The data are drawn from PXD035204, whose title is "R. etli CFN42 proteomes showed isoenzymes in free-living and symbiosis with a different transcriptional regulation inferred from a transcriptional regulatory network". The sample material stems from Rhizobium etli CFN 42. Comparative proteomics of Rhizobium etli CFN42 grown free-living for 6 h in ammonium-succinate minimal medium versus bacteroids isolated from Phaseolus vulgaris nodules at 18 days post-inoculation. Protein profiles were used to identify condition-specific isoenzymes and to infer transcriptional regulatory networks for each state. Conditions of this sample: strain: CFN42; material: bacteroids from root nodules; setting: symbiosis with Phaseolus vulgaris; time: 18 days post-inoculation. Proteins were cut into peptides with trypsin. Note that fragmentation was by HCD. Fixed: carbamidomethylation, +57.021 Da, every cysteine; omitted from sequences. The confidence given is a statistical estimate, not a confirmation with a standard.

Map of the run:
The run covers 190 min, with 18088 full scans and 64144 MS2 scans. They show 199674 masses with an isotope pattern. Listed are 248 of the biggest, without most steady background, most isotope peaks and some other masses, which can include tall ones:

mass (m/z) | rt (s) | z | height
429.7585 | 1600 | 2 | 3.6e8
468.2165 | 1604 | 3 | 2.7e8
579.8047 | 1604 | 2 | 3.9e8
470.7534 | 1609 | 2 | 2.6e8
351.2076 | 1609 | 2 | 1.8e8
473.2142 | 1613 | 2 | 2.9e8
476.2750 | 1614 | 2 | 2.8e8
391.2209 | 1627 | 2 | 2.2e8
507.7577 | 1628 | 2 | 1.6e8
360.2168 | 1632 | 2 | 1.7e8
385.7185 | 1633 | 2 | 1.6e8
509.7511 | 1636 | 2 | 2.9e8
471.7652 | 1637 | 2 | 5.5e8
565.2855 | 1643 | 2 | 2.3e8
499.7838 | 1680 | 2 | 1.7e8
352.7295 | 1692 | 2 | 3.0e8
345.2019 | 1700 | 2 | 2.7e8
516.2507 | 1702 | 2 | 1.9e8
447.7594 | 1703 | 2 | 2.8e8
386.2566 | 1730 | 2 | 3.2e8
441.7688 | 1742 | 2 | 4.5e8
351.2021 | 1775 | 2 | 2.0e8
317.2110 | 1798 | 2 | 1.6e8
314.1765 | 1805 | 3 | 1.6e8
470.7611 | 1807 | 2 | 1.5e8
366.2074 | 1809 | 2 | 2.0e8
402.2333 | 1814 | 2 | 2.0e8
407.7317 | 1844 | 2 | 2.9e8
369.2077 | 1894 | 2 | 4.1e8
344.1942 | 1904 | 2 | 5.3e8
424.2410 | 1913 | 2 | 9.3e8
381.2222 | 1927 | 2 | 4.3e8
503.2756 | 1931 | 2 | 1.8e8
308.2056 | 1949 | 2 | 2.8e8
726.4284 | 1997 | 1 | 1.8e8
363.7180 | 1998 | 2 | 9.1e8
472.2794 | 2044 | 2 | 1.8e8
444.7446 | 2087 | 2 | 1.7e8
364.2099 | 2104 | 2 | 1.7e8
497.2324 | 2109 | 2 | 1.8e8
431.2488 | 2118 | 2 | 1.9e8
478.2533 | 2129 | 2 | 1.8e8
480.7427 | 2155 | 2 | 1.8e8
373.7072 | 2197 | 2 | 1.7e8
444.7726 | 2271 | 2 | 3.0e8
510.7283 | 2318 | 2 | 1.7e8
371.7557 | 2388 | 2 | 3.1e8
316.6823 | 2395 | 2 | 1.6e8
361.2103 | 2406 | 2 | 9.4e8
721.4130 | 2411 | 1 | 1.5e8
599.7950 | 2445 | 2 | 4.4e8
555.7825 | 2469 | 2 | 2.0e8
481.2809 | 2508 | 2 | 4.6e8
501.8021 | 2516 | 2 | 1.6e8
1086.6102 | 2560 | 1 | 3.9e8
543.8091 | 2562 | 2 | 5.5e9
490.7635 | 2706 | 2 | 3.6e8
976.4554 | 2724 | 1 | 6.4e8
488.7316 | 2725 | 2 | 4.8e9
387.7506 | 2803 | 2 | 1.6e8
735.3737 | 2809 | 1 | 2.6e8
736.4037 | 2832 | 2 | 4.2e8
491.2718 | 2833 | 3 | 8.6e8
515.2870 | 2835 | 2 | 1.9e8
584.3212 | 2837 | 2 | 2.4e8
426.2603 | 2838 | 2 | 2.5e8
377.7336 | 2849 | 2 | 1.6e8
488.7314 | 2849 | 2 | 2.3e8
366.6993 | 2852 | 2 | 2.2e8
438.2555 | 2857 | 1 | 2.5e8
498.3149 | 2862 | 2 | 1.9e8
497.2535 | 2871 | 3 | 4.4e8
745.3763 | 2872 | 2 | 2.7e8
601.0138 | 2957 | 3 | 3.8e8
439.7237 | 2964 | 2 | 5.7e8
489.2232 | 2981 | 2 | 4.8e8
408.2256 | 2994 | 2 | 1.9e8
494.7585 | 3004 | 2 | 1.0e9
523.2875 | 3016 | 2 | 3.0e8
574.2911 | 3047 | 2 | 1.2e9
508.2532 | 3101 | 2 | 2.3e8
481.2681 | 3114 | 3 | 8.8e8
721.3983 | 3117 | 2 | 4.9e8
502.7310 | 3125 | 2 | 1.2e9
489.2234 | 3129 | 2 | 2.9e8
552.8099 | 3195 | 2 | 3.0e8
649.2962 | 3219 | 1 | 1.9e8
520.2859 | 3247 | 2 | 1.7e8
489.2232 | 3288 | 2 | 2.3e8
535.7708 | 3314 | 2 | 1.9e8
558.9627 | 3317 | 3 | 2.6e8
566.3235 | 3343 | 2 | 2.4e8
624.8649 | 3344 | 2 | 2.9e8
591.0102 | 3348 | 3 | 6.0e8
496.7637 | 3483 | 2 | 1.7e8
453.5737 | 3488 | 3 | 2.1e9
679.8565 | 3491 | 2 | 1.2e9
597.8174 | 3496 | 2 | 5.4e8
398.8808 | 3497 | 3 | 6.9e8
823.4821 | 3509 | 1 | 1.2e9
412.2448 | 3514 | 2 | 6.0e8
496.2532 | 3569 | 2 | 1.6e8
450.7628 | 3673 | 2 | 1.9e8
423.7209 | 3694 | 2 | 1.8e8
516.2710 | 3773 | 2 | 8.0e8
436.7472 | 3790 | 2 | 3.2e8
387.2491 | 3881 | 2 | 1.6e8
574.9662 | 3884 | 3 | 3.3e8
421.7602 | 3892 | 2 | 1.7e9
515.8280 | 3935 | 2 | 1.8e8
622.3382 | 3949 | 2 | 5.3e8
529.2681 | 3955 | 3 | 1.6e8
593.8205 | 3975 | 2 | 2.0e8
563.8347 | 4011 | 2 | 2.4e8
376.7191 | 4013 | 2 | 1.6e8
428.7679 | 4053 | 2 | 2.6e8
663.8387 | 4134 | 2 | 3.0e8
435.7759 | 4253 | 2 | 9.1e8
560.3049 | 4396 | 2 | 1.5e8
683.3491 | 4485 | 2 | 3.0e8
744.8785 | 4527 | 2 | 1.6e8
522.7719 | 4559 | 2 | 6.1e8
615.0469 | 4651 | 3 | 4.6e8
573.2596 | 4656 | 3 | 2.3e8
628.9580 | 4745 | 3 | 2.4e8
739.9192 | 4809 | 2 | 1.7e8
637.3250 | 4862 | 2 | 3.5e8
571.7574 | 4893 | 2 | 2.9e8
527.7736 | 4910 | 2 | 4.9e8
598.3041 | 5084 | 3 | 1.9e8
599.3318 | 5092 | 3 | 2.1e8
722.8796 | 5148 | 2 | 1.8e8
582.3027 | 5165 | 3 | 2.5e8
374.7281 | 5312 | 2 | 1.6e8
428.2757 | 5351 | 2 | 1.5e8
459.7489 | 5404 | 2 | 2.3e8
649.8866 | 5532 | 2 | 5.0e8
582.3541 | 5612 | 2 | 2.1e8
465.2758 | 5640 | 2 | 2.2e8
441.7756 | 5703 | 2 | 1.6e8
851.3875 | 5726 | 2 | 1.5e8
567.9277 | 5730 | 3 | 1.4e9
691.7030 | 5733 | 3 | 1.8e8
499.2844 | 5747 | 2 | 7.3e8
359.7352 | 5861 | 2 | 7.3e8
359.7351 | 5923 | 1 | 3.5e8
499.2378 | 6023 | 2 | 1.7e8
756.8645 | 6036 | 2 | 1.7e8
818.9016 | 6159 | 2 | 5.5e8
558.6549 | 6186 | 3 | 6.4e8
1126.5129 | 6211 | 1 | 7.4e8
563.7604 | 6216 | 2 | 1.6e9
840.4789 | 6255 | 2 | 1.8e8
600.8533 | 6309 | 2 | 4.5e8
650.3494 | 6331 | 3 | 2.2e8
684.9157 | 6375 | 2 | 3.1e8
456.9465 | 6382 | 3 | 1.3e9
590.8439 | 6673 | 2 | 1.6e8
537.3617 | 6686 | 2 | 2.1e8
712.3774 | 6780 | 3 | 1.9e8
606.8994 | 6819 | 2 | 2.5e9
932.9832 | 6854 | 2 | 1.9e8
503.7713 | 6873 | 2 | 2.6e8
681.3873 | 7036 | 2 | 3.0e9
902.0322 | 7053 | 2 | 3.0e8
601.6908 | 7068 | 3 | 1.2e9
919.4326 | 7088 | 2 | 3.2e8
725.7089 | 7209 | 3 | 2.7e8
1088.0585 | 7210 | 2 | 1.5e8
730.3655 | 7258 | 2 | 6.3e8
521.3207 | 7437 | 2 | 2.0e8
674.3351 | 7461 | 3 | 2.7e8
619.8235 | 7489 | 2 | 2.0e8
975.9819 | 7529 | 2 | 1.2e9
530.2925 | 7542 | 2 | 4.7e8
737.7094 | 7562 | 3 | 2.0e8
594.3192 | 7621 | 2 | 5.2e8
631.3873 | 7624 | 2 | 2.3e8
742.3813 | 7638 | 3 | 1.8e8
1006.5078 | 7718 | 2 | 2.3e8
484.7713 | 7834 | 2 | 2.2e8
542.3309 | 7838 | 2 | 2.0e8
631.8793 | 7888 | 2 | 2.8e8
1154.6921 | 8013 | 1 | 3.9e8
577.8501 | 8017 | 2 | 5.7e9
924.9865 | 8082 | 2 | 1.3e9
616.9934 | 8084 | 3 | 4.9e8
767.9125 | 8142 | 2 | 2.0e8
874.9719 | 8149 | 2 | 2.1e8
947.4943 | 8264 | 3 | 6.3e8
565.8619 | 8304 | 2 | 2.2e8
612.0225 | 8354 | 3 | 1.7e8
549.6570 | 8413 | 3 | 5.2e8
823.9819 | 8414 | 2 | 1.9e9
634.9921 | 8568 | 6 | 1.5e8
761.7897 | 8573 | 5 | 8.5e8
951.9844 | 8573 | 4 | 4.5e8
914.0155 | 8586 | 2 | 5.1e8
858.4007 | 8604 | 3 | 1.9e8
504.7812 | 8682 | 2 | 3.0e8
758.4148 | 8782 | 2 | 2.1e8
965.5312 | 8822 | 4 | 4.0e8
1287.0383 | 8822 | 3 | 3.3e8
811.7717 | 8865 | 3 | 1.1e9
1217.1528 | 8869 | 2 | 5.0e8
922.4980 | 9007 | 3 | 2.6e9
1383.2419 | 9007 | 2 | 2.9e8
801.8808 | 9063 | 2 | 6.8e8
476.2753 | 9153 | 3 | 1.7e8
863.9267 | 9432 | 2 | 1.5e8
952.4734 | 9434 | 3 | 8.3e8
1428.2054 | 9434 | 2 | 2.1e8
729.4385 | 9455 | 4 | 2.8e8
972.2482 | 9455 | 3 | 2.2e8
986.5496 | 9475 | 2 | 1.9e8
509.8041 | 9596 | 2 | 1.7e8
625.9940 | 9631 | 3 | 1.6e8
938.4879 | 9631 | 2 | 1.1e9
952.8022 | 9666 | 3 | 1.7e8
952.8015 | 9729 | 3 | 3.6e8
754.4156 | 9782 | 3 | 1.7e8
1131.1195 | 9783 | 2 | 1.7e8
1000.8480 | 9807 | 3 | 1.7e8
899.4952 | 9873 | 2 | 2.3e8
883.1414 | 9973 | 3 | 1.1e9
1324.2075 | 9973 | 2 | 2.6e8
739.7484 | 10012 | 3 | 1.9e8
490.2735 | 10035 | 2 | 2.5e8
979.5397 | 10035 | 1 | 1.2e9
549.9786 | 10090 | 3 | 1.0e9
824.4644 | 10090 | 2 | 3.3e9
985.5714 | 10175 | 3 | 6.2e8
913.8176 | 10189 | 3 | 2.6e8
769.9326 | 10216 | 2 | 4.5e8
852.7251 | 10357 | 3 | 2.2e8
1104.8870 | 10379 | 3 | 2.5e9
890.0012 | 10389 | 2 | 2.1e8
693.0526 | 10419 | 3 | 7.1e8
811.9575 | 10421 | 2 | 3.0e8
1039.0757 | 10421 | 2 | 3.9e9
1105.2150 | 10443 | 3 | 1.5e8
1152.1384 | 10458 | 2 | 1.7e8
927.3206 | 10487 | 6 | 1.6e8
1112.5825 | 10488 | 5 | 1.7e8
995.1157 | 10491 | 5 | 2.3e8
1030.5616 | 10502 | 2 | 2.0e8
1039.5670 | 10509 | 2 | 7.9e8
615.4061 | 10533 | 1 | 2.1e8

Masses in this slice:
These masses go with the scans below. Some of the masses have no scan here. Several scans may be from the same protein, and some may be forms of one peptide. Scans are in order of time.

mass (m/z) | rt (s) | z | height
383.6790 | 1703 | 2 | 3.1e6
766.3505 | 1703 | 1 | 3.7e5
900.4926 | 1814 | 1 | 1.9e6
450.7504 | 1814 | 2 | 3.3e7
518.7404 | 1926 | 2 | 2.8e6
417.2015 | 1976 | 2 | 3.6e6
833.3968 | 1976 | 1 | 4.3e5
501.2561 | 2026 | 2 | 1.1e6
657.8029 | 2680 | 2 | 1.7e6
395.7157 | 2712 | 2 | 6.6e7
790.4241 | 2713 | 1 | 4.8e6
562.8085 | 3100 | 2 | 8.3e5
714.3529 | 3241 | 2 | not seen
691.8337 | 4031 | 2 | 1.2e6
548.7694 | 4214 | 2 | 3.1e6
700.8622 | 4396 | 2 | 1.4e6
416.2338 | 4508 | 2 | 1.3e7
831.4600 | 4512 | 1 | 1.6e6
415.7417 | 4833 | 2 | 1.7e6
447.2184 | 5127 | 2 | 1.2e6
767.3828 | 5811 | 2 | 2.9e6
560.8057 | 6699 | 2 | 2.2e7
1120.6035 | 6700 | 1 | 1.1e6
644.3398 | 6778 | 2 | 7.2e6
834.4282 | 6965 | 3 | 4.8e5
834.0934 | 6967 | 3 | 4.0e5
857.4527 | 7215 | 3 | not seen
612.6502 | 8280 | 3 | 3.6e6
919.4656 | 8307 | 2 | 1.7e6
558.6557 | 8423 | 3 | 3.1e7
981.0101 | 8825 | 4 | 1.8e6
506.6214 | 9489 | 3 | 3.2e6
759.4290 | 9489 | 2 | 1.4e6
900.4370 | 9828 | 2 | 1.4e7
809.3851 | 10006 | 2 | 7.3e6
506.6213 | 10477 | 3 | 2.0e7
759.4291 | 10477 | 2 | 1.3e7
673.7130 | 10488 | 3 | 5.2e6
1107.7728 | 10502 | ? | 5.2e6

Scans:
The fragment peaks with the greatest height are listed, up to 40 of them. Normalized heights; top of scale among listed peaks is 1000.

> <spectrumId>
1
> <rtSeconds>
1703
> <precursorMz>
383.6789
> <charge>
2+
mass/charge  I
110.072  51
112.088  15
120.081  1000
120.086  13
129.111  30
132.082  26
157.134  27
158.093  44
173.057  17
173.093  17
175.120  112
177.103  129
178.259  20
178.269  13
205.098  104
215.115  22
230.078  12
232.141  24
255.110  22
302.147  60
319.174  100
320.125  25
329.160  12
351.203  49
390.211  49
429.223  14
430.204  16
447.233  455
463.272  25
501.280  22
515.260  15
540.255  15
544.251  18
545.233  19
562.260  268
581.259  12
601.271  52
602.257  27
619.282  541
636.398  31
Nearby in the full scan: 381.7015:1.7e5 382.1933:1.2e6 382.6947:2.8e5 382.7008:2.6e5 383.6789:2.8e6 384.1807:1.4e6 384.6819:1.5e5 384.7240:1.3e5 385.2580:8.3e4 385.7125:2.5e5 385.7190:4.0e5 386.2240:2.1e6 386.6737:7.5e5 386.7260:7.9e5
Proposed peptide: FGDGASGR
How sure: near certain
Fragment matches:
mz,ion
112.09,Imm-R-NH3
120.08,Imm-F
158.09,y1-NH3+
173.06,int. GD
175.12,y1+
177.10,a2+
205.10,b2+
215.12,y2-NH3+
230.08,int. GDG
232.14,y2+
302.15,y3-NH3+
319.17,y3+
320.13,b3+
390.21,y4+
429.22,y5-H2O+
430.20,y5-NH3+
447.23,y5+
544.25,y6-H2O+
545.23,y6-NH3+
562.26,y6+
601.27,y7-H2O+
602.26,y7-NH3+
619.28,y7+

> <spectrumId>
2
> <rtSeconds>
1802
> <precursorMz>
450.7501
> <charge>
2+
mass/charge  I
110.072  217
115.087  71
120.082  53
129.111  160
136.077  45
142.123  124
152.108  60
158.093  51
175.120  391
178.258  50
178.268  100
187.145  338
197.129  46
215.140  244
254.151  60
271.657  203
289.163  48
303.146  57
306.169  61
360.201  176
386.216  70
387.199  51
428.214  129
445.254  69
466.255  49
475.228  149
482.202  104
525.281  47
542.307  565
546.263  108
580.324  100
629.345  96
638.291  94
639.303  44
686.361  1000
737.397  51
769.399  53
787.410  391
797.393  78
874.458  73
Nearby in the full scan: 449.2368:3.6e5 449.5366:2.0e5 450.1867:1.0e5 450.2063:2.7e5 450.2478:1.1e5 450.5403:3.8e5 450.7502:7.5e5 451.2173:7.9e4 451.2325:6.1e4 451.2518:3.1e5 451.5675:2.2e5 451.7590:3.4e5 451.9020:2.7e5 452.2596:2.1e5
Proposed peptide: LTGSPAQAR
How sure: near certain
Fragment matches:
mz,ion
158.09,y1-NH3+
175.12,y1+
187.15,a2+
197.13,b2-H2O+
215.14,b2+
254.15,b3-H2O+
271.66,y5++
306.17,y6-H2O++
445.25,y4+
525.28,y5-NH3+
542.31,y5+
629.35,y6+
686.36,y7+
769.40,y8-H2O+
787.41,y8+

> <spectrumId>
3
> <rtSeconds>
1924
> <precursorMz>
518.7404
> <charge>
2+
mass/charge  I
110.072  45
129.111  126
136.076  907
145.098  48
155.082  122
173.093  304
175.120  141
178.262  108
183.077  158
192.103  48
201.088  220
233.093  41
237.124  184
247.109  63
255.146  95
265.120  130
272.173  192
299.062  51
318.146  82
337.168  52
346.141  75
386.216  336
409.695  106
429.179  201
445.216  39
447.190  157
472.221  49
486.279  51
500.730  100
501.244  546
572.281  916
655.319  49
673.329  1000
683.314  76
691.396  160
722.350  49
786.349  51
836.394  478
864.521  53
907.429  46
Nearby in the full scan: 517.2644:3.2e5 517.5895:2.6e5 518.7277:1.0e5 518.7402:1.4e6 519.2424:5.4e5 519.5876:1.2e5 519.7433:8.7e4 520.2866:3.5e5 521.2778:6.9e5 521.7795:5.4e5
Proposed peptide: EAYTADNPR
How sure: near certain
Fragment matches:
mz,ion
136.08,Imm-Y
173.09,a2+
175.12,y1+
183.08,b2-H2O+
201.09,b2+
237.12,int. YT-CO
247.11,int. YT-H2O
255.15,y2-NH3+
265.12,int. YT
272.17,y2+
337.17,y6++
346.14,b3-H2O+
386.22,y3+
409.70,y7-H2O++
445.22,y8-H2O++
447.19,b4-H2O+
501.24,y4+
572.28,y5+
655.32,y6-H2O+
673.33,y6+
836.39,y7+
907.43,y8+

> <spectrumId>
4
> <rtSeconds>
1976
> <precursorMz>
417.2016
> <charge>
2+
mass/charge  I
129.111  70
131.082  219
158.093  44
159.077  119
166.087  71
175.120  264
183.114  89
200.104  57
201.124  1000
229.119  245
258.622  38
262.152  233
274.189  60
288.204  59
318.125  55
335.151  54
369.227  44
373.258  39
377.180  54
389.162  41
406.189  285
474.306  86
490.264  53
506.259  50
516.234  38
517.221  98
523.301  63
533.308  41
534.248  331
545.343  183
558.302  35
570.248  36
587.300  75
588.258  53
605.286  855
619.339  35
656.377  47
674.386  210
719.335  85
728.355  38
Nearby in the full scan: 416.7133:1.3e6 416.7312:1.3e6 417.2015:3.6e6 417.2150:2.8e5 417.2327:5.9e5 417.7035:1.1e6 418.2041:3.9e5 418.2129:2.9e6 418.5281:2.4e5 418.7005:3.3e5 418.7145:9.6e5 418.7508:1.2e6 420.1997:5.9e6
Proposed peptide: DLAQACR
How sure: near certain
Fragment matches:
mz,ion
158.09,y1-NH3+
175.12,y1+
200.10,int. AQ
201.12,a2+
229.12,b2+
318.13,y2-NH3+
335.15,y2+
389.16,y3-NH3+
406.19,y3+
516.23,y4-H2O+
517.22,y4-NH3+
534.25,y4+
588.26,y5-NH3+
605.29,y5+

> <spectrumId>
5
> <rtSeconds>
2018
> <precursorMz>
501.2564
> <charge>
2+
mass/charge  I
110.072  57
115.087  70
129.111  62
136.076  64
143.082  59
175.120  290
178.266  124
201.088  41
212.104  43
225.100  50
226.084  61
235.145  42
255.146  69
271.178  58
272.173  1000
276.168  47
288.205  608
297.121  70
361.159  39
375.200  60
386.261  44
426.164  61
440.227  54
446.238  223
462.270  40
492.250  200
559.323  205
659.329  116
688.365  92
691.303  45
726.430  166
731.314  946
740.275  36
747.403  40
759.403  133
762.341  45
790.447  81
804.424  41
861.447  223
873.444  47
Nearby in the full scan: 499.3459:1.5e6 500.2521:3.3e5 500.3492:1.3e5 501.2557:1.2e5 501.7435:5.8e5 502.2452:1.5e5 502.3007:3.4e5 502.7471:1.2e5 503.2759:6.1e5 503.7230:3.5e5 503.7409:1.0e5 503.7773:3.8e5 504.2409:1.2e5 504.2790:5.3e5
Proposed peptide: QNAEIAAER
How sure: near certain
Fragment matches:
mz,ion
175.12,y1+
225.10,b2-H2O+
226.08,b2-NH3+
297.12,b3-NH3+
375.20,y3+
426.16,b4-NH3+
446.24,y4+
492.25,precursor-H2O++
559.32,y5+
688.37,y6+
759.40,y7+
873.44,y8+

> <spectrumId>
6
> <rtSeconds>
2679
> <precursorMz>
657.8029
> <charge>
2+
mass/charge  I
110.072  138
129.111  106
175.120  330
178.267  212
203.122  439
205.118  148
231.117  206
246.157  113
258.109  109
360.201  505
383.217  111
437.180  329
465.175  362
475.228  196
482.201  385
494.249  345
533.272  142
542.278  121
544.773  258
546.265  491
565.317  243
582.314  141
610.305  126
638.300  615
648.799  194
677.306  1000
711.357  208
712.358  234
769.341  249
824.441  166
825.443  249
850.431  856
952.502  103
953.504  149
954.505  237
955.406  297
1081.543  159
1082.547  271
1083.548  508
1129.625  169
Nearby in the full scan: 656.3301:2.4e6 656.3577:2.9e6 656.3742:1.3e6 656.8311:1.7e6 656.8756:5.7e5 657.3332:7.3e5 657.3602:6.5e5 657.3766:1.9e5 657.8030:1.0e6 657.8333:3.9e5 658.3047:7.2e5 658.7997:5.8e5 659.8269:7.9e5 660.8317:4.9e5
Proposed peptide: unassigned
A peptide near this m/z would explain some peaks: MVEQLEQAHAR, 2+, precursor 656.33. Ions: y1+ 175.12, b2+ 231.12, y2+ 246.16, y3+ 383.22, y5+ 582.31, y6+ 711.36, y7+ 824.44, y8+ 952.50, y9+ 1081.54

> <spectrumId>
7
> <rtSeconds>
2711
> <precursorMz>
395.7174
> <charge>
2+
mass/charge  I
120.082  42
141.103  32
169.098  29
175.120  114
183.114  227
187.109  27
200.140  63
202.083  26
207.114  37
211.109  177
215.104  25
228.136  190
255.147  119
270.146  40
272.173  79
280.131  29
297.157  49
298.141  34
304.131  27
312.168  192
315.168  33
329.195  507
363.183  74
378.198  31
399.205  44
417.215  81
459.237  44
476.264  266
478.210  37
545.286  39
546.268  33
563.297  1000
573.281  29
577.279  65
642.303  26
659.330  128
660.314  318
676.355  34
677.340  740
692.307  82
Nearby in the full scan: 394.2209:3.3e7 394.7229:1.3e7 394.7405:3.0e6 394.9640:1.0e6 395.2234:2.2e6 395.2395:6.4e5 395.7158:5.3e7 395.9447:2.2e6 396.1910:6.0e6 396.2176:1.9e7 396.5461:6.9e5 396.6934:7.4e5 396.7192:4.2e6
Proposed peptide: LNSFGPR
How sure: very likely
Fragment matches:
mz,ion
120.08,Imm-F
175.12,y1+
200.14,a2+
202.08,int. NS
211.11,b2-NH3+
228.14,b2+
255.15,y2-NH3+
272.17,y2+
297.16,b3-H2O+
298.14,b3-NH3+
312.17,y3-NH3+
315.17,b3+
329.20,y3+
459.24,y4-NH3+
476.26,y4+
545.29,y5-H2O+
546.27,y5-NH3+
563.30,y5+
659.33,y6-H2O+
660.31,y6-NH3+
677.34,y6+

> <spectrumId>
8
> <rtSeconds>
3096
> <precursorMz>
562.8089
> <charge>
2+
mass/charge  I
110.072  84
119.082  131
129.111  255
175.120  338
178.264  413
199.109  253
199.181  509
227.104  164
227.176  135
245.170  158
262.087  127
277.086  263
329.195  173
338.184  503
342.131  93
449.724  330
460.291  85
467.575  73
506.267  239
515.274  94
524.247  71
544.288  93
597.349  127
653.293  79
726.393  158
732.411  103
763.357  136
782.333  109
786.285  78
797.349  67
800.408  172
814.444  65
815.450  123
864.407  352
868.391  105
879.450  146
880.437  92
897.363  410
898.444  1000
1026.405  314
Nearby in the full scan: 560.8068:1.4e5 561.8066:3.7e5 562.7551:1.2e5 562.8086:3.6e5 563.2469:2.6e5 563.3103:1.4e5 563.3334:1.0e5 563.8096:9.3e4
Proposed peptide: LIGDEHTALR
How sure: near certain
Fragment matches:
mz,ion
110.07,Imm-H
175.12,y1+
199.18,a2+
227.18,b2+
449.72,y8++
460.29,y4+
506.27,y9++
597.35,y5+
726.39,y6+
880.44,y8-H2O+
898.44,y8+
Likely co-fragmented peptide: TCTTM[Oxidation]WPGR, 2+, precursor 563.25. Ions: b2+ 262.09, y3+ 329.20, y4+ 515.27, y6+ 763.36, y7+ 864.41

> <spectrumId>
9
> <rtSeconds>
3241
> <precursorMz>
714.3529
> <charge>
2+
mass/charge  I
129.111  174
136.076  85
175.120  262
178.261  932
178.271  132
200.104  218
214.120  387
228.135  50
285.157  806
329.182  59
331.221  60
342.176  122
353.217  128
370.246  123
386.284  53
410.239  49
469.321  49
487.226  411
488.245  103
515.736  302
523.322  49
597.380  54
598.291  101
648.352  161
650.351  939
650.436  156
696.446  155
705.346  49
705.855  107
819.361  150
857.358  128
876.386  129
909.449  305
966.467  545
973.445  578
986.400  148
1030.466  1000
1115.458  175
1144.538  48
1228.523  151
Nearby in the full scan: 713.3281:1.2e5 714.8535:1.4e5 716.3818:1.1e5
Proposed peptide: VNAIGPGPSM[Oxidation]PSER
How sure: near certain
Fragment matches:
mz,ion
175.12,y1+
214.12,b2+
285.16,b3+
487.23,y9++
488.25,y4+
515.74,y10++
705.35,precursor-H2O++
876.39,y8+
909.45,y9-CH4SO+
966.47,y10-CH4SO+
973.45,y9+
1030.47,y10+

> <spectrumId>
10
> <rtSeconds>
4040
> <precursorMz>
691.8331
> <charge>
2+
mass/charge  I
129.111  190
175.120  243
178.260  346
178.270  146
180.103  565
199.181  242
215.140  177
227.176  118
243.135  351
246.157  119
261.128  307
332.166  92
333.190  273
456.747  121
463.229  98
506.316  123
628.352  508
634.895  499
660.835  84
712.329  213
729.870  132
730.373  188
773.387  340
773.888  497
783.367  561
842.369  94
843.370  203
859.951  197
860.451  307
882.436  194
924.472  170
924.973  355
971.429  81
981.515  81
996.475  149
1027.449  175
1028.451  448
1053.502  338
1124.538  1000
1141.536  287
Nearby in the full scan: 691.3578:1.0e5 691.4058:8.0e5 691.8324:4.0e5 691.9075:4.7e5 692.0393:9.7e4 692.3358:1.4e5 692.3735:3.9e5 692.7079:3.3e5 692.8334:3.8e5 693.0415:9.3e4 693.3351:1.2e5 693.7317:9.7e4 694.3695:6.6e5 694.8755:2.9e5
Proposed peptide: IEIGQESYGGSSR
How sure: very likely
Fragment matches:
mz,ion
175.12,y1+
215.14,a2+
243.14,b2+
463.23,y5+
842.37,y8+
1027.45,y10+
Likely co-fragmented peptide: IM[Oxidation]AGNVATYDGTR, 2+, precursor 692.83. Ions: b2+ 261.13, b3+ 332.17, y3+ 333.19, y6+ 712.33, y7+ 783.37, y8+ 882.44, y9+ 996.48, y10+ 1053.50, y11+ 1124.54

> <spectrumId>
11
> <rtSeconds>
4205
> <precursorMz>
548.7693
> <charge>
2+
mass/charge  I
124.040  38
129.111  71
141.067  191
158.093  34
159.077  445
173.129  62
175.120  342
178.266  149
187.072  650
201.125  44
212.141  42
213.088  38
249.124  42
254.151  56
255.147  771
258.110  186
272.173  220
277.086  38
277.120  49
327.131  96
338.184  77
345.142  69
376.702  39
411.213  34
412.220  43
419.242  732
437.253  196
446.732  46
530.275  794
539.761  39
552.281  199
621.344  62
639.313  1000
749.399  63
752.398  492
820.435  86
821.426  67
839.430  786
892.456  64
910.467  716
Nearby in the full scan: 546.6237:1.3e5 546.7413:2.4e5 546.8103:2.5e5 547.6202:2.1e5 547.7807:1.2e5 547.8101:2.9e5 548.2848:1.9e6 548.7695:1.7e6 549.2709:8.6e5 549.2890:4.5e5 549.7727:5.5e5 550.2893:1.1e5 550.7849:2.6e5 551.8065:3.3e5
Proposed peptide: GEASLSDVYR
How sure: near certain
Fragment matches:
mz,ion
158.09,y1-NH3+
159.08,a2+
173.13,int. SL-CO
175.12,y1+
187.07,b2+
201.13,int. SL
258.11,b3+
327.13,b4-H2O+
338.18,y2+
345.14,b4+
376.70,y6++
411.21,y7-H2O++
419.24,y3-H2O+
437.25,y3+
446.73,y8-H2O++
539.76,precursor-H2O++
552.28,y4+
639.31,y5+
752.40,y6+
821.43,y7-H2O+
839.43,y7+
892.46,y8-H2O+
910.47,y8+

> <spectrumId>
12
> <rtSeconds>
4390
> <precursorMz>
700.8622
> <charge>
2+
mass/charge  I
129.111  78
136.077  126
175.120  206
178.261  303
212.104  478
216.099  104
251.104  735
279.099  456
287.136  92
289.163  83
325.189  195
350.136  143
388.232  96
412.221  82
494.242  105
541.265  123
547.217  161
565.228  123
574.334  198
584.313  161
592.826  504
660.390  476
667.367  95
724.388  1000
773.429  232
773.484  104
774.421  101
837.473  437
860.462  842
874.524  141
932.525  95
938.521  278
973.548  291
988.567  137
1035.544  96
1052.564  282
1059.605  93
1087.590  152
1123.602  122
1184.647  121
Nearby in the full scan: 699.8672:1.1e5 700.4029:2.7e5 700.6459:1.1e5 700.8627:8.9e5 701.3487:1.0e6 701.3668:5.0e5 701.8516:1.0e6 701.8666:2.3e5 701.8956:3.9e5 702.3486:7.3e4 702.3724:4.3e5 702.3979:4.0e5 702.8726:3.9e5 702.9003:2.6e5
Proposed peptide: TDPNLSAQSVVNR
How sure: near certain
Fragment matches:
mz,ion
175.12,y1+
287.14,int. SAQ
289.16,y2+
325.19,int. PNL
388.23,y3+
412.22,int. PNLS
541.27,b5+
574.33,y5+
584.31,y11-NH3++
592.83,y11++
773.43,y7+
860.46,y8+
973.55,y9+
1087.59,y10+
1184.65,y11+

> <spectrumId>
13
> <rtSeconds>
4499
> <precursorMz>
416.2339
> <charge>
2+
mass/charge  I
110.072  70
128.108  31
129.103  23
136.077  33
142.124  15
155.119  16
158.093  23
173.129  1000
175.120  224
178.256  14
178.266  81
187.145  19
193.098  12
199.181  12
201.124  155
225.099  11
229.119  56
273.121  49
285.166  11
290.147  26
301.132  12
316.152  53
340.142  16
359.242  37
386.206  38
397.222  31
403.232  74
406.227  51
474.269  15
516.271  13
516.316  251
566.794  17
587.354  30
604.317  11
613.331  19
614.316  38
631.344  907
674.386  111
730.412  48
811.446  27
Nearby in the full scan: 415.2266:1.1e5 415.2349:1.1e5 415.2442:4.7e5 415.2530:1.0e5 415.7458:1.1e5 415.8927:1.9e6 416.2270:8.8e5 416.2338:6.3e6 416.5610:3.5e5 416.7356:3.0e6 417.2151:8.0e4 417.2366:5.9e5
Proposed peptide: TVDLLDR
How sure: near certain
Fragment matches:
mz,ion
158.09,y1-NH3+
173.13,a2+
175.12,y1+
201.12,b2+
229.12,int. DL
273.12,y2-NH3+
290.15,y2+
316.15,b3+
386.21,y3-NH3+
403.23,y3+
516.32,y4+
613.33,y5-H2O+
614.32,y5-NH3+
631.34,y5+
730.41,y6+
Likely co-fragmented peptide: LTGYHSLDALR, 3+, precursor 415.89. Ions: y3+ 359.24, y4+ 474.27, y5+ 587.35, y6+ 674.39, y7+ 811.45

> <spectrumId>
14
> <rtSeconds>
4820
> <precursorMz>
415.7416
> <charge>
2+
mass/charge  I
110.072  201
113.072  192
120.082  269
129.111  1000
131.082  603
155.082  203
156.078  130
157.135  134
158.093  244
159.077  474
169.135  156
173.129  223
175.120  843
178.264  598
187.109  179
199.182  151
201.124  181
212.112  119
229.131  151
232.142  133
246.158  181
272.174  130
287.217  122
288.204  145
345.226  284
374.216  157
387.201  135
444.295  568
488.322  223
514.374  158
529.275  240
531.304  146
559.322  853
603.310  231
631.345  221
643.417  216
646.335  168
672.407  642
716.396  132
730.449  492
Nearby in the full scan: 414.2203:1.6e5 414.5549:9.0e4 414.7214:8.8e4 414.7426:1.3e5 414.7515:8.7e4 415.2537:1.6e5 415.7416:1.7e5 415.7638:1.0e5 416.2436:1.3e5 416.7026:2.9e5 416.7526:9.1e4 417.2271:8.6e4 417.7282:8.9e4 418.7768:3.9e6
Proposed peptide: SALDVIGR
How sure: near certain
Fragment matches:
mz,ion
131.08,a2+
158.09,y1-NH3+
159.08,b2+
175.12,y1+
232.14,y2+
345.23,y3+
444.30,y4+
559.32,y5+
672.41,y6+

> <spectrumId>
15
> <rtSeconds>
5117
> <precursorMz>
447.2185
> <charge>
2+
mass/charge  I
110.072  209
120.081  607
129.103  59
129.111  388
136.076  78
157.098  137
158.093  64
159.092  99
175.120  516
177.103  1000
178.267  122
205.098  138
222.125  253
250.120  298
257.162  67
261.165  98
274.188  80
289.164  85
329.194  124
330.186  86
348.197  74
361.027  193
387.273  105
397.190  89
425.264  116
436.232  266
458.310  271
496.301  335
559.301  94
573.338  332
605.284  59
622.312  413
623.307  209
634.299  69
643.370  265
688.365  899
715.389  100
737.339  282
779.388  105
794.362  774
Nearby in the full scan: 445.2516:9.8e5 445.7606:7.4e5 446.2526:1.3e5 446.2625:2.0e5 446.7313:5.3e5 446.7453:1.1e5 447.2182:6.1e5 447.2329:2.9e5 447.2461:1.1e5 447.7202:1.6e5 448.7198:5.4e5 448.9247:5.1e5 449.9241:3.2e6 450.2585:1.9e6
Proposed peptide: VGDWFNR
How sure: near certain
Fragment matches:
mz,ion
120.08,Imm-F
129.10,a2+
157.10,b2+
158.09,y1-NH3+
159.09,Imm-W
175.12,y1+
289.16,y2+
436.23,y3+
622.31,y4+
737.34,y5+
794.36,y6+

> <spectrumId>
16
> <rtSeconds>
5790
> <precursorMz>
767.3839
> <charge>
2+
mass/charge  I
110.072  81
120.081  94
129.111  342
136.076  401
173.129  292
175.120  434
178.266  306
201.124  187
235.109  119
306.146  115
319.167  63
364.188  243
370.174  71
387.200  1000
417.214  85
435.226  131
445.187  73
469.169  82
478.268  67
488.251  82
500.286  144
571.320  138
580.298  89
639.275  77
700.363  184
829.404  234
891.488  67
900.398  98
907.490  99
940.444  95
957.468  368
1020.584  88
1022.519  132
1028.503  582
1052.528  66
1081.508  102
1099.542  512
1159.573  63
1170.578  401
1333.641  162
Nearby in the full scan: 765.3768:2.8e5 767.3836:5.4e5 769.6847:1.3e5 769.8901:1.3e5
Proposed peptide: SLYAAAQEEAIPDR
How sure: near certain
Fragment matches:
mz,ion
136.08,Imm-Y
173.13,a2+
175.12,y1+
201.12,b2+
235.11,int. YA
306.15,int. YAA
364.19,b3+
370.17,y3-NH3+
387.20,y3+
417.21,b4-H2O+
435.23,b4+
488.25,b5-H2O+
500.29,y4+
571.32,y5+
700.36,y6+
829.40,y7+
940.44,y8-NH3+
957.47,y8+
1028.50,y9+
1099.54,y10+
1170.58,y11+
1333.64,y12+

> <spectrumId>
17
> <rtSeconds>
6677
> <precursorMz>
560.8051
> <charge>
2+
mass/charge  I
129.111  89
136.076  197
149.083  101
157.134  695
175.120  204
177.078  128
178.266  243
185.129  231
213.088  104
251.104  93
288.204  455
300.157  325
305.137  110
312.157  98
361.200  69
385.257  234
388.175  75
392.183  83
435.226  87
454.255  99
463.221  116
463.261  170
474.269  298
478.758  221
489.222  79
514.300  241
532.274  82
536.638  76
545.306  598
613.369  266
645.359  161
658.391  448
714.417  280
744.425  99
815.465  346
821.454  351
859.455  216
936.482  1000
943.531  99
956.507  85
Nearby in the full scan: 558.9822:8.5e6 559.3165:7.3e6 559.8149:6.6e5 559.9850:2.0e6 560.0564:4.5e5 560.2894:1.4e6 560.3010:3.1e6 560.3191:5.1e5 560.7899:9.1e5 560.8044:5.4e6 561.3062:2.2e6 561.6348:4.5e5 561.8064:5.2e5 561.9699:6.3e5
Proposed peptide: AIDYLAGELR
How sure: near certain
Fragment matches:
mz,ion
136.08,Imm-Y
157.13,a2+
175.12,y1+
185.13,b2+
288.20,y2+
300.16,b3+
392.18,int. IDY
435.23,a4+
463.22,b4+
474.27,y4+
545.31,y5+
658.39,y6+
821.45,y7+
936.48,y8+

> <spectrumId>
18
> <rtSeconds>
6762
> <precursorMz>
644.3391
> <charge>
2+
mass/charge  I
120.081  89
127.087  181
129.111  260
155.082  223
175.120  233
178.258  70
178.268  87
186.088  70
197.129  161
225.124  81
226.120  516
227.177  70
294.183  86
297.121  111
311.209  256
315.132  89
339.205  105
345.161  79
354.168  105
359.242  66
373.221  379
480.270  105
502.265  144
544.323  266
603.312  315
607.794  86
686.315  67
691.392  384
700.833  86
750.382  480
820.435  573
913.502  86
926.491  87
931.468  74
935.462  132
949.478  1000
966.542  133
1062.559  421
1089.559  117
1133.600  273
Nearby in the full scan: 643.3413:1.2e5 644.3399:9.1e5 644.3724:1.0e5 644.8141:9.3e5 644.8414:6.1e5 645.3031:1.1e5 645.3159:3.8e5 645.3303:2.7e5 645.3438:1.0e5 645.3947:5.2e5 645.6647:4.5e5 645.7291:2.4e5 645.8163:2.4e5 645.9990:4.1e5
Proposed peptide: GPALEEFGQAIR
How sure: near certain
Fragment matches:
mz,ion
120.08,Imm-F
127.09,a2+
155.08,b2+
175.12,y1+
186.09,int. GQ
226.12,b3+
311.21,a4+
339.21,b4+
359.24,y3+
544.32,y5+
691.39,y6+
820.44,y7+
931.47,y8-H2O+
949.48,y8+
1062.56,y9+
1133.60,y10+

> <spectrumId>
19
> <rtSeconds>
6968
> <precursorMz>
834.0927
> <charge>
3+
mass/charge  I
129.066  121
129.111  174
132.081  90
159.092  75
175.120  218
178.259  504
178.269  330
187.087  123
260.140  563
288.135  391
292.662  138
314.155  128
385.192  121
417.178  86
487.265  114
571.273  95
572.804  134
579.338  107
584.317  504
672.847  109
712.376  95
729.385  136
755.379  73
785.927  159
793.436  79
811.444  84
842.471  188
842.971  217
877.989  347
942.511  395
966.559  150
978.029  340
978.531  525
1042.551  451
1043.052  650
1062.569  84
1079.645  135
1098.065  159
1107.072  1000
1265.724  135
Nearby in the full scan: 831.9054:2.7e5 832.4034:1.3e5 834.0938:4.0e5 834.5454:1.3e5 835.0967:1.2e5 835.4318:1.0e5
Proposed peptide: TWEEAEALLIAEHPAREEHIR
How sure: near certain
Fragment matches:
mz,ion
159.09,Imm-W
175.12,y1+
260.14,a2+
288.14,b2+
417.18,b3+
572.80,y9++
672.85,y11++
729.39,y12++
785.93,y13++
842.47,y14++
842.97,y14++ isotope
877.99,y15++
942.51,y16++
978.03,y17++
978.53,y17++ isotope
1042.55,y18++
1043.05,y18++ isotope
1098.07,y19-H2O++
1107.07,y19++

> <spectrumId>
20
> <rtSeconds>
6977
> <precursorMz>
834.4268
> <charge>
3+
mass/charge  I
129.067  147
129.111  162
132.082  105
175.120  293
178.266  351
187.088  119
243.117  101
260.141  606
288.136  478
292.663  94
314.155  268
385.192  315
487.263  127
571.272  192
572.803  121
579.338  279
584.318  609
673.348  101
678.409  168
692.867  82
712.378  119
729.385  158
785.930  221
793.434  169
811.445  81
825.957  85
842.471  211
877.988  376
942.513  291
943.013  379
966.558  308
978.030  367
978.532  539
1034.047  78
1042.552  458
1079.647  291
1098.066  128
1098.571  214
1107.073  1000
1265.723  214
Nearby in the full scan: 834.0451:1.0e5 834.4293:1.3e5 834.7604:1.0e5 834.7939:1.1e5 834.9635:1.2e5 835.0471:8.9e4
Proposed peptide: TWEEAEALLIAEHPAREEHIR via the M+1 peak
How sure: near certain
Fragment matches:
mz,ion
175.12,y1+
260.14,a2+
288.14,b2+
572.80,y9++
729.39,y12++
785.93,y13++
842.47,y14++
877.99,y15++
942.51,y16++
943.01,y16++ isotope
978.03,y17++
978.53,y17++ isotope
1034.05,y18-NH3++
1042.55,y18++
1098.07,y19-H2O++
1098.57,y19-H2O++ isotope
1107.07,y19++

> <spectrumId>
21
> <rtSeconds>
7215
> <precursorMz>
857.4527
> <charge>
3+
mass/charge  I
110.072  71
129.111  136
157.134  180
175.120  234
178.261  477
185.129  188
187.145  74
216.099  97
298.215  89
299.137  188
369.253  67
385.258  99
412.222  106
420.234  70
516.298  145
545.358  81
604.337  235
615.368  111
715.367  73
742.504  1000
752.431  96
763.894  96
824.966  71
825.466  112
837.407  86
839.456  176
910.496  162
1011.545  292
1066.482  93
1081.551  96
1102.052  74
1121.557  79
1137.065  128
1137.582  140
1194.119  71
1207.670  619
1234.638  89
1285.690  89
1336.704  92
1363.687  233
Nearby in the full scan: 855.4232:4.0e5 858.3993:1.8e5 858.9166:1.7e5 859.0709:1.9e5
Proposed peptide: ALIACNGHIGNLEPVTASHVMPIR
How sure: near certain
Fragment matches:
mz,ion
110.07,Imm-H
157.13,a2+
175.12,y1+
185.13,b2+
298.22,b3+
369.25,b4+
385.26,y3+
420.23,y7++
516.30,y4+
604.34,y11++
615.37,y5+
752.43,y6+
837.41,b8+
839.46,y7+
910.50,y8+
1011.55,y9+
1121.56,b11+
1137.07,y21++
1207.67,y11+
1234.64,b12+
1336.70,y12+
1363.69,b13+

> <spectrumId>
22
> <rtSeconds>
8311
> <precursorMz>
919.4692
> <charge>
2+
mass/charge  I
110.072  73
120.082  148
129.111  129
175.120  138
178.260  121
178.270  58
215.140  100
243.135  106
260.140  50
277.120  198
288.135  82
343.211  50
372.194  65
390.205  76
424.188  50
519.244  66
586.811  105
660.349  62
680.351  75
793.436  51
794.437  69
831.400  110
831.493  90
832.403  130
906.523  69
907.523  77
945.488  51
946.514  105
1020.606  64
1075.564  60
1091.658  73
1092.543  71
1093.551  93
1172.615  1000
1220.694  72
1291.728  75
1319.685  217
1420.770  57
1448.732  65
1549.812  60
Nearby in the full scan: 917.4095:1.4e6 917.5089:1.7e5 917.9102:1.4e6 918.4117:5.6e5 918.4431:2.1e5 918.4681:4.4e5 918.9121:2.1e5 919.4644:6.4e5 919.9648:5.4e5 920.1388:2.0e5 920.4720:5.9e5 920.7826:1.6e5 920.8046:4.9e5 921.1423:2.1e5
Proposed peptide: TWEEAEALLIAEHPAR via the M+2 peak
How sure: likely
Fragment matches:
mz,ion
110.07,Imm-H
175.12,y1+
260.14,a2+
288.14,b2+
343.21,y3+
680.35,y6+
793.44,y7+
794.44,y7+ isotope
906.52,y8+
907.52,y8+ isotope

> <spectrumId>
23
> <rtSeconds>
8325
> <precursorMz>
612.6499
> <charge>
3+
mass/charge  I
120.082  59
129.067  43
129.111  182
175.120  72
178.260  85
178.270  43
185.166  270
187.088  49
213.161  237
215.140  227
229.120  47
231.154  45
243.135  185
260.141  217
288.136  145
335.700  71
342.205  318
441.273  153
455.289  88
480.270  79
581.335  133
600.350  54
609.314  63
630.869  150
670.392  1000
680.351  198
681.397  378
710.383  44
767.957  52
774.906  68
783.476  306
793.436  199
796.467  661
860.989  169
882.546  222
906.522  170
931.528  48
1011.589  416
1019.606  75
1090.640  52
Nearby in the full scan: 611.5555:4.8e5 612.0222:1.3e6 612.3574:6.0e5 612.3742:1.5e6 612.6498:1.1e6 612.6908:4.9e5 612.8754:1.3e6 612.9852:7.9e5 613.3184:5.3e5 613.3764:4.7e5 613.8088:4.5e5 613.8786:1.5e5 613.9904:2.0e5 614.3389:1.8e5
Against scan 19, the neutral mass is about 664.33 Da lighter. Recurring here: scan 19's b2+ and y1+. Moved by the same mass, divided by the ion's charge: that scan's y18++ to 710.38 (y13++ here), y19++ to 774.91 (y14++ here).
Proposed peptide: TWEEAEALLIAEHPAR
How sure: near certain
Fragment matches:
mz,ion
175.12,y1+
260.14,a2+
288.14,b2+
480.27,y4+
609.31,y5+
680.35,y6+
710.38,y13++
774.91,y14++
793.44,y7+
906.52,y8+
1019.61,y9+
1090.64,y10+

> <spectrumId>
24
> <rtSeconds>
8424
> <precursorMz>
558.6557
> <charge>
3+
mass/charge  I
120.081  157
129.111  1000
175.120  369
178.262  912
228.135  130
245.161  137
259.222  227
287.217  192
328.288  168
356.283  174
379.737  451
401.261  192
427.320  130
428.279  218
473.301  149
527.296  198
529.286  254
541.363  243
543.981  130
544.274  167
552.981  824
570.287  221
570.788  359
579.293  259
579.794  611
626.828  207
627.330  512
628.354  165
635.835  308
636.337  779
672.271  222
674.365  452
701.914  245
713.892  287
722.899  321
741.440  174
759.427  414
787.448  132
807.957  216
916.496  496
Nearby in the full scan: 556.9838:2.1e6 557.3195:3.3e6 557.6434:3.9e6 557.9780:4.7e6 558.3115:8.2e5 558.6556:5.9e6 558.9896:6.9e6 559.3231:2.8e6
Proposed peptide: RDLAAFLELVTNRR
How sure: near certain
Fragment matches:
mz,ion
120.08,Imm-F
175.12,y1+
379.74,y6++
527.30,b5+
529.29,y4-NH3+
552.98,precursor-NH3+++
628.35,y5-NH3+
674.37,b6+
701.91,y12++
741.44,y6-NH3+
759.43,y13++
787.45,b7+
916.50,b8+

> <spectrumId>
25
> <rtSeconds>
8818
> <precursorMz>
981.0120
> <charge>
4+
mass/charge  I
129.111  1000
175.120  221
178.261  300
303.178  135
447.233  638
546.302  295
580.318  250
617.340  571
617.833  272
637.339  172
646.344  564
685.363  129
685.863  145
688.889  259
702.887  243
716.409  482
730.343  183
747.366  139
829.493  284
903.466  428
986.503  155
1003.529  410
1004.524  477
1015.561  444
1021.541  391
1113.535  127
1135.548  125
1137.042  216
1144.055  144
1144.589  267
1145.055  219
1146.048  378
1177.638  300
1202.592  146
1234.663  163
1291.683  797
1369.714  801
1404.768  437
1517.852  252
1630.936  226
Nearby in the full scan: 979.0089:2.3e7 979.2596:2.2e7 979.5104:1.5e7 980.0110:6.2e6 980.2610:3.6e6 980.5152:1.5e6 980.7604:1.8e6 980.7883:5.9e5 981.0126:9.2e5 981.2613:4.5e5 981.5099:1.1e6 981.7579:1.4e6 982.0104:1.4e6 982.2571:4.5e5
Proposed peptide: none found

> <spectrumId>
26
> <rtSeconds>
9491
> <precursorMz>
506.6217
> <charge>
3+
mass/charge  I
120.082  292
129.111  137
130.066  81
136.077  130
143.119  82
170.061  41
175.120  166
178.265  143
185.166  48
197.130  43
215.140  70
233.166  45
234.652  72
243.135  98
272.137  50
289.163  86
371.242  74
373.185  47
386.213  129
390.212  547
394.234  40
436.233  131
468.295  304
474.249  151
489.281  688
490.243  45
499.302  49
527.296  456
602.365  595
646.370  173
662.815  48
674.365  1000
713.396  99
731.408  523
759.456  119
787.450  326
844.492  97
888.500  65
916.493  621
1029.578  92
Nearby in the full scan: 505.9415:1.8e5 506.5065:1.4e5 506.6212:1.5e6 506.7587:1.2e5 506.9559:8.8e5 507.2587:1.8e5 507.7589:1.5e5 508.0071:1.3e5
Relative to scan 24, this peptide measures about 156.10 Da lighter. The peaks in common include scan 24's b5+, b6+, b7+, b8+ and y1+.
Proposed peptide: RDLAAFLELVTNR
How sure: near certain
Fragment matches:
mz,ion
120.08,Imm-F
175.12,y1+
215.14,int. LE-CO
243.14,int. LE
272.14,b2+
289.16,y2+
373.19,y3-NH3+
390.21,y3+
489.28,y4+
499.30,a5+
527.30,b5+
602.37,y5+
646.37,a6+
674.37,b6+
713.40,y6-H2O+
731.41,y6+
759.46,a7+
787.45,b7+
844.49,y7+
888.50,a8+
916.49,b8+
1029.58,b9+

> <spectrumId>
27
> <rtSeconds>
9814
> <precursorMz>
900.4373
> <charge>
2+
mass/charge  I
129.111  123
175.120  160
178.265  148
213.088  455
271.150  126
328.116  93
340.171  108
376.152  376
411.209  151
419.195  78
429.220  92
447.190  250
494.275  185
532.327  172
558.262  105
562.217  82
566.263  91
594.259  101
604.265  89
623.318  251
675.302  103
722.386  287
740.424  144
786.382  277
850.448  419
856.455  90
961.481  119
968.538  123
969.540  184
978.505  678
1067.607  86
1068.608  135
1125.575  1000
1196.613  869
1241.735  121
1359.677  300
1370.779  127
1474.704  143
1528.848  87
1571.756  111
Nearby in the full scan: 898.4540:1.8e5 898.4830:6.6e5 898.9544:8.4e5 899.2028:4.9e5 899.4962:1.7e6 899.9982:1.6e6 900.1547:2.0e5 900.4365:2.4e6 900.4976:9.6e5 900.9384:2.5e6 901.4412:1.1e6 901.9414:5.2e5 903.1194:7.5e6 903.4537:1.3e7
Proposed peptide: LDPDYAFQQVETFAR
How sure: near certain
Fragment matches:
mz,ion
175.12,y1+
213.09,int. DP
328.12,int. DPD
376.15,int. PDY
447.19,int. PDYA
494.28,y4+
594.26,int. PDYAF
604.27,b5+
623.32,y5+
675.30,b6+
722.39,y6+
786.38,y13++
850.45,y7+
961.48,y8-NH3+
978.51,y8+
1125.58,y9+
1196.61,y10+
1359.68,y11+
1474.70,y12+
1571.76,y13+

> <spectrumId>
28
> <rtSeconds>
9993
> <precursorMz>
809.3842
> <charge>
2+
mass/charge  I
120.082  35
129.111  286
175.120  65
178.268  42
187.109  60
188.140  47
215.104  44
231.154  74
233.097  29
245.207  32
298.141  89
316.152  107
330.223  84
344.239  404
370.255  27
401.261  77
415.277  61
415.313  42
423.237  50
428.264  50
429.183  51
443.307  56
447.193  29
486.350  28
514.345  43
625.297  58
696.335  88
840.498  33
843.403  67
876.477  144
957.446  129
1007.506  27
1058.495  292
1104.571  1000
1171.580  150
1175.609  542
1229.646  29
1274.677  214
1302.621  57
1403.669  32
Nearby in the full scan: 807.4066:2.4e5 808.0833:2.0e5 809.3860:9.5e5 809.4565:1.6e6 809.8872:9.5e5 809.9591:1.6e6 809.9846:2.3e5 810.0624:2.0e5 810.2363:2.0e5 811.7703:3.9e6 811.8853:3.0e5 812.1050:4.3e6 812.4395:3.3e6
Proposed peptide: DVTMLTNFASDTFR
How sure: near certain
Fragment matches:
mz,ion
120.08,Imm-F
175.12,y1+
187.11,a2+
215.10,b2+
298.14,b3-H2O+
316.15,b3+
423.24,y3+
429.18,b4-H2O+
447.19,b4+
625.30,y5+
696.34,y6+
843.40,y7+
957.45,y8+
1058.50,y9+
1171.58,y10+
1302.62,y11+
1403.67,y12+

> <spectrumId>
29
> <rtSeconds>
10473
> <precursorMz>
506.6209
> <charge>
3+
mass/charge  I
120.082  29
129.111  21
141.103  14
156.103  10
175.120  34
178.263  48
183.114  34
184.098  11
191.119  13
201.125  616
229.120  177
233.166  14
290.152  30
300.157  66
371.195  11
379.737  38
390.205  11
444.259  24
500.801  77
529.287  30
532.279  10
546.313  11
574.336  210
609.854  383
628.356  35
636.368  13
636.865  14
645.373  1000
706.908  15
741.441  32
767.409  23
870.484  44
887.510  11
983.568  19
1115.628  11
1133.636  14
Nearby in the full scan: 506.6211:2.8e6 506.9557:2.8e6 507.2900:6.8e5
Relative to scan 24, this peptide measures about 156.10 Da lighter. Recurring here: that scan's y1+ and y6++. Moved by the same mass: that scan's b5+ to 371.20 (b4+ here).
Proposed peptide: DLAAFLELVTNRR
How sure: near certain
Fragment matches:
mz,ion
120.08,Imm-F
175.12,y1+
201.13,a2+
229.12,b2+
290.15,int. AAF
300.16,b3+
371.20,b4+
379.74,y6++
390.21,int. FLE
444.26,y7++
500.80,y8++
529.29,y4-NH3+
546.31,y4+
574.34,y9++
609.85,y10++
628.36,y5-NH3+
636.37,y11-H2O++
636.87,y11-NH3++
741.44,y6-NH3+
870.48,y7-NH3+
887.51,y7+
983.57,y8-NH3+

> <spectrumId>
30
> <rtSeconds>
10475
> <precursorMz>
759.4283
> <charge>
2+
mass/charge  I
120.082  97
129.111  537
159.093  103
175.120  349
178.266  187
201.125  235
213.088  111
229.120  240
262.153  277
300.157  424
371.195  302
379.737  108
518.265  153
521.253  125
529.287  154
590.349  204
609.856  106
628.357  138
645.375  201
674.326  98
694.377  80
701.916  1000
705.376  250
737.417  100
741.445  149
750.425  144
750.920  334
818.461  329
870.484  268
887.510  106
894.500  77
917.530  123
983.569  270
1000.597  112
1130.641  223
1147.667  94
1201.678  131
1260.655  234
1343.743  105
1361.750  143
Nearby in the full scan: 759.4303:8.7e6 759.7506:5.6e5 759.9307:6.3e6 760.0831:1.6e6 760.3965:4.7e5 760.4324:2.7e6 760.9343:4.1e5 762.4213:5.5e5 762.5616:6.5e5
Same neutral mass as scan 29, at another charge and at about the same time. Shared peaks include scan 29's b2+, b3+, b4+, y1+, y6++, y7+ and y10++.
Proposed peptide: DLAAFLELVTNRR
How sure: near certain
Fragment matches:
mz,ion
120.08,Imm-F
175.12,y1+
201.13,a2+
229.12,b2+
300.16,b3+
371.20,b4+
379.74,y6++
518.27,b5+
529.29,y4-NH3+
609.86,y10++
628.36,y5-NH3+
701.92,y12++
741.45,y6-NH3+
750.43,precursor-H2O++
750.92,precursor-NH3++
870.48,y7-NH3+
887.51,y7+
983.57,y8-NH3+
1000.60,y8+
1130.64,y9-NH3+
1147.67,y9+
1201.68,y10-NH3+
1343.74,b12+

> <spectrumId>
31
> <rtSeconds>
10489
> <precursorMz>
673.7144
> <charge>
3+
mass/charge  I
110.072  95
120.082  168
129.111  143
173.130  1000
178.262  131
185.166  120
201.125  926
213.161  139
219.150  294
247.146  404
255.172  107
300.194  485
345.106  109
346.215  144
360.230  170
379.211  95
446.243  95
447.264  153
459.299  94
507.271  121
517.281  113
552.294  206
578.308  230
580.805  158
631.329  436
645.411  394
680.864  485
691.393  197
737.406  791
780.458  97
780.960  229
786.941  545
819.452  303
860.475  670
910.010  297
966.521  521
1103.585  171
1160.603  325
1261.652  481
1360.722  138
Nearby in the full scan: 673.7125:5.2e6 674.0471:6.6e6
Proposed peptide: SLVFVLVTGHFQLAQFGR
How sure: near certain
Fragment matches:
mz,ion
110.07,Imm-H
120.08,Imm-F
173.13,a2+
185.17,int. LV-CO
201.13,b2+
213.16,int. LV
219.15,int. VF-CO
247.15,int. VF
300.19,b3+
346.22,int. VFV
360.23,int. LVF
379.21,y3+
447.26,b4+
459.30,int. LVFV
507.27,y4+
552.29,y9++
578.31,y5+
580.81,y10++
631.33,y11++
680.86,y12++
691.39,y6+
737.41,y13++
786.94,y14++
819.45,y7+
860.48,y15++
910.01,y16++
966.52,y8+
1103.59,y9+
1160.60,y10+
1261.65,y11+
1360.72,y12+

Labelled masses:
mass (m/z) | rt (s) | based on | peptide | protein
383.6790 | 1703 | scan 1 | FGDGASGR | ordL
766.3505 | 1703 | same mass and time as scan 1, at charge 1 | FGDGASGR | ordL
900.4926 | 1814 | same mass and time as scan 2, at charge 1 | LTGSPAQAR | Hypothetical conserved protein (Q8KL07)
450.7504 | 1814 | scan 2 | LTGSPAQAR | Hypothetical conserved protein (Q8KL07)
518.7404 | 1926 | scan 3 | EAYTADNPR | ordL
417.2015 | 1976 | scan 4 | DLAQACR | mntH
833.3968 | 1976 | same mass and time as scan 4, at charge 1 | DLAQACR | mntH
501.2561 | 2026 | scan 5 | QNAEIAAER | ordL
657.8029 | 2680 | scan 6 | unknown | -
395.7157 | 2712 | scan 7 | LNSFGPR | Hypothetical conserved protein (Q8KL07)
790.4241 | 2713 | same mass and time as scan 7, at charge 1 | LNSFGPR | Hypothetical conserved protein (Q8KL07)
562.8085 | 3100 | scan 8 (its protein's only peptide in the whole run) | LIGDEHTALR | NTP pyrophosphohydrolase protein, MutT/nudix family (Q2K769) (rests on one peptide)
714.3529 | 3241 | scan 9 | VNAIGPGPSM[Oxidation]PSER | Oxidoreductase protein (Q2KA53)
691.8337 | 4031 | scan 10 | IEIGQESYGGSSR | Efflux pump membrane transporter (Q2K4R7)
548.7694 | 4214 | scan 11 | GEASLSDVYR | mntH
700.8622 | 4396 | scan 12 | TDPNLSAQSVVNR | Efflux pump membrane transporter (Q2K4R7)
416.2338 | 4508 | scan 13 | TVDLLDR | Hypothetical conserved protein (Q8KL07)
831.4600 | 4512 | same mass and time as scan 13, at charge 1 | TVDLLDR | Hypothetical conserved protein (Q8KL07)
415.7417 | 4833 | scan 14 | SALDVIGR | Efflux pump membrane transporter (Q2K4R7)
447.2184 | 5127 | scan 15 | VGDWFNR | Efflux pump membrane transporter (Q2K4R7)
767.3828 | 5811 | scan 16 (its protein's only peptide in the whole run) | SLYAAAQEEAIPDR | Hypothetical conserved protein (Q2K548) (rests on one peptide)
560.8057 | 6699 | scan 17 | AIDYLAGELR | Hypothetical conserved protein (Q8KL07)
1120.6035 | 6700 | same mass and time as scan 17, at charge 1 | AIDYLAGELR | Hypothetical conserved protein (Q8KL07)
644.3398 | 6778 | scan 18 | GPALEEFGQAIR | Oxidoreductase protein (Q2KA53)
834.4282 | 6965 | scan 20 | TWEEAEALLIAEHPAREEHIR via the M+1 peak | Probable hydrolase protein (Q2KBH9)
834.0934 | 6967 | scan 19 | TWEEAEALLIAEHPAREEHIR | Probable hydrolase protein (Q2KBH9)
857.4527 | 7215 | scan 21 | ALIACNGHIGNLEPVTASHVMPIR | ordL
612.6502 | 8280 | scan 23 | TWEEAEALLIAEHPAR | Probable hydrolase protein (Q2KBH9)
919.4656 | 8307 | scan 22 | TWEEAEALLIAEHPAR via the M+2 peak (uncertain) | Probable hydrolase protein (Q2KBH9), if the peptide is right
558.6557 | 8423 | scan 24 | RDLAAFLELVTNRR | Hypothetical conserved protein (Q8KL07)
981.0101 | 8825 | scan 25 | unknown | -
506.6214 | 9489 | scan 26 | RDLAAFLELVTNR | Hypothetical conserved protein (Q8KL07)
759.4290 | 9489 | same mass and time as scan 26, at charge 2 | RDLAAFLELVTNR | Hypothetical conserved protein (Q8KL07)
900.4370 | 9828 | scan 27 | LDPDYAFQQVETFAR | Hypothetical conserved protein (Q8KL07)
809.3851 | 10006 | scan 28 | DVTMLTNFASDTFR | Probable hydrolase protein (Q2KBH9)
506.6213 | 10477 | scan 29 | DLAAFLELVTNRR | Hypothetical conserved protein (Q8KL07)
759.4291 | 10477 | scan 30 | DLAAFLELVTNRR | Hypothetical conserved protein (Q8KL07)
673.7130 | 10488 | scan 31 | SLVFVLVTGHFQLAQFGR | Hypothetical conserved protein (Q8KL07)
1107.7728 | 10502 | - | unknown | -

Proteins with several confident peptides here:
- Scans 1, 3, 5 and 21: 4 peptides of Oxidoreductase protein (ordL, Q2KCB5). These scans cover residues 65-72, 143-151, 236-259 and 304-312 of its 426 residues.
- Scans 2, 7, 13, 17, 24, 26, 27, 29, 30 and 31: 9 peptides of Hypothetical conserved protein (RHE_PD00078, Q8KL07). These scans cover residues 80-105, 182-195, 348-365 and 495-516 of its 537 residues.
- Scans 4 and 11: 2 peptides of Divalent metal cation transporter MntH (mntH, Q2KBU7). These scans cover residues 17-26 and 102-108 of its 446 residues.
- Scans 9 and 18: 2 peptides of Oxidoreductase protein (RHE_CH01480, Q2KA53). These scans cover residues 180-193 and 211-222 of its 255 residues.
- Scans 10, 12, 14 and 15: 4 peptides of Efflux pump membrane transporter (RHE_CH03412, Q2K4R7). These scans cover residues 267-279, 307-314, 507-513 and 633-645 of its 1036 residues.
- Scans 19, 20, 23 and 28: 3 peptides of Probable hydrolase protein (RHE_CH00996, Q2KBH9). These scans cover residues 56-76 and 106-119 of its 204 residues. Scan 22 may belong here too.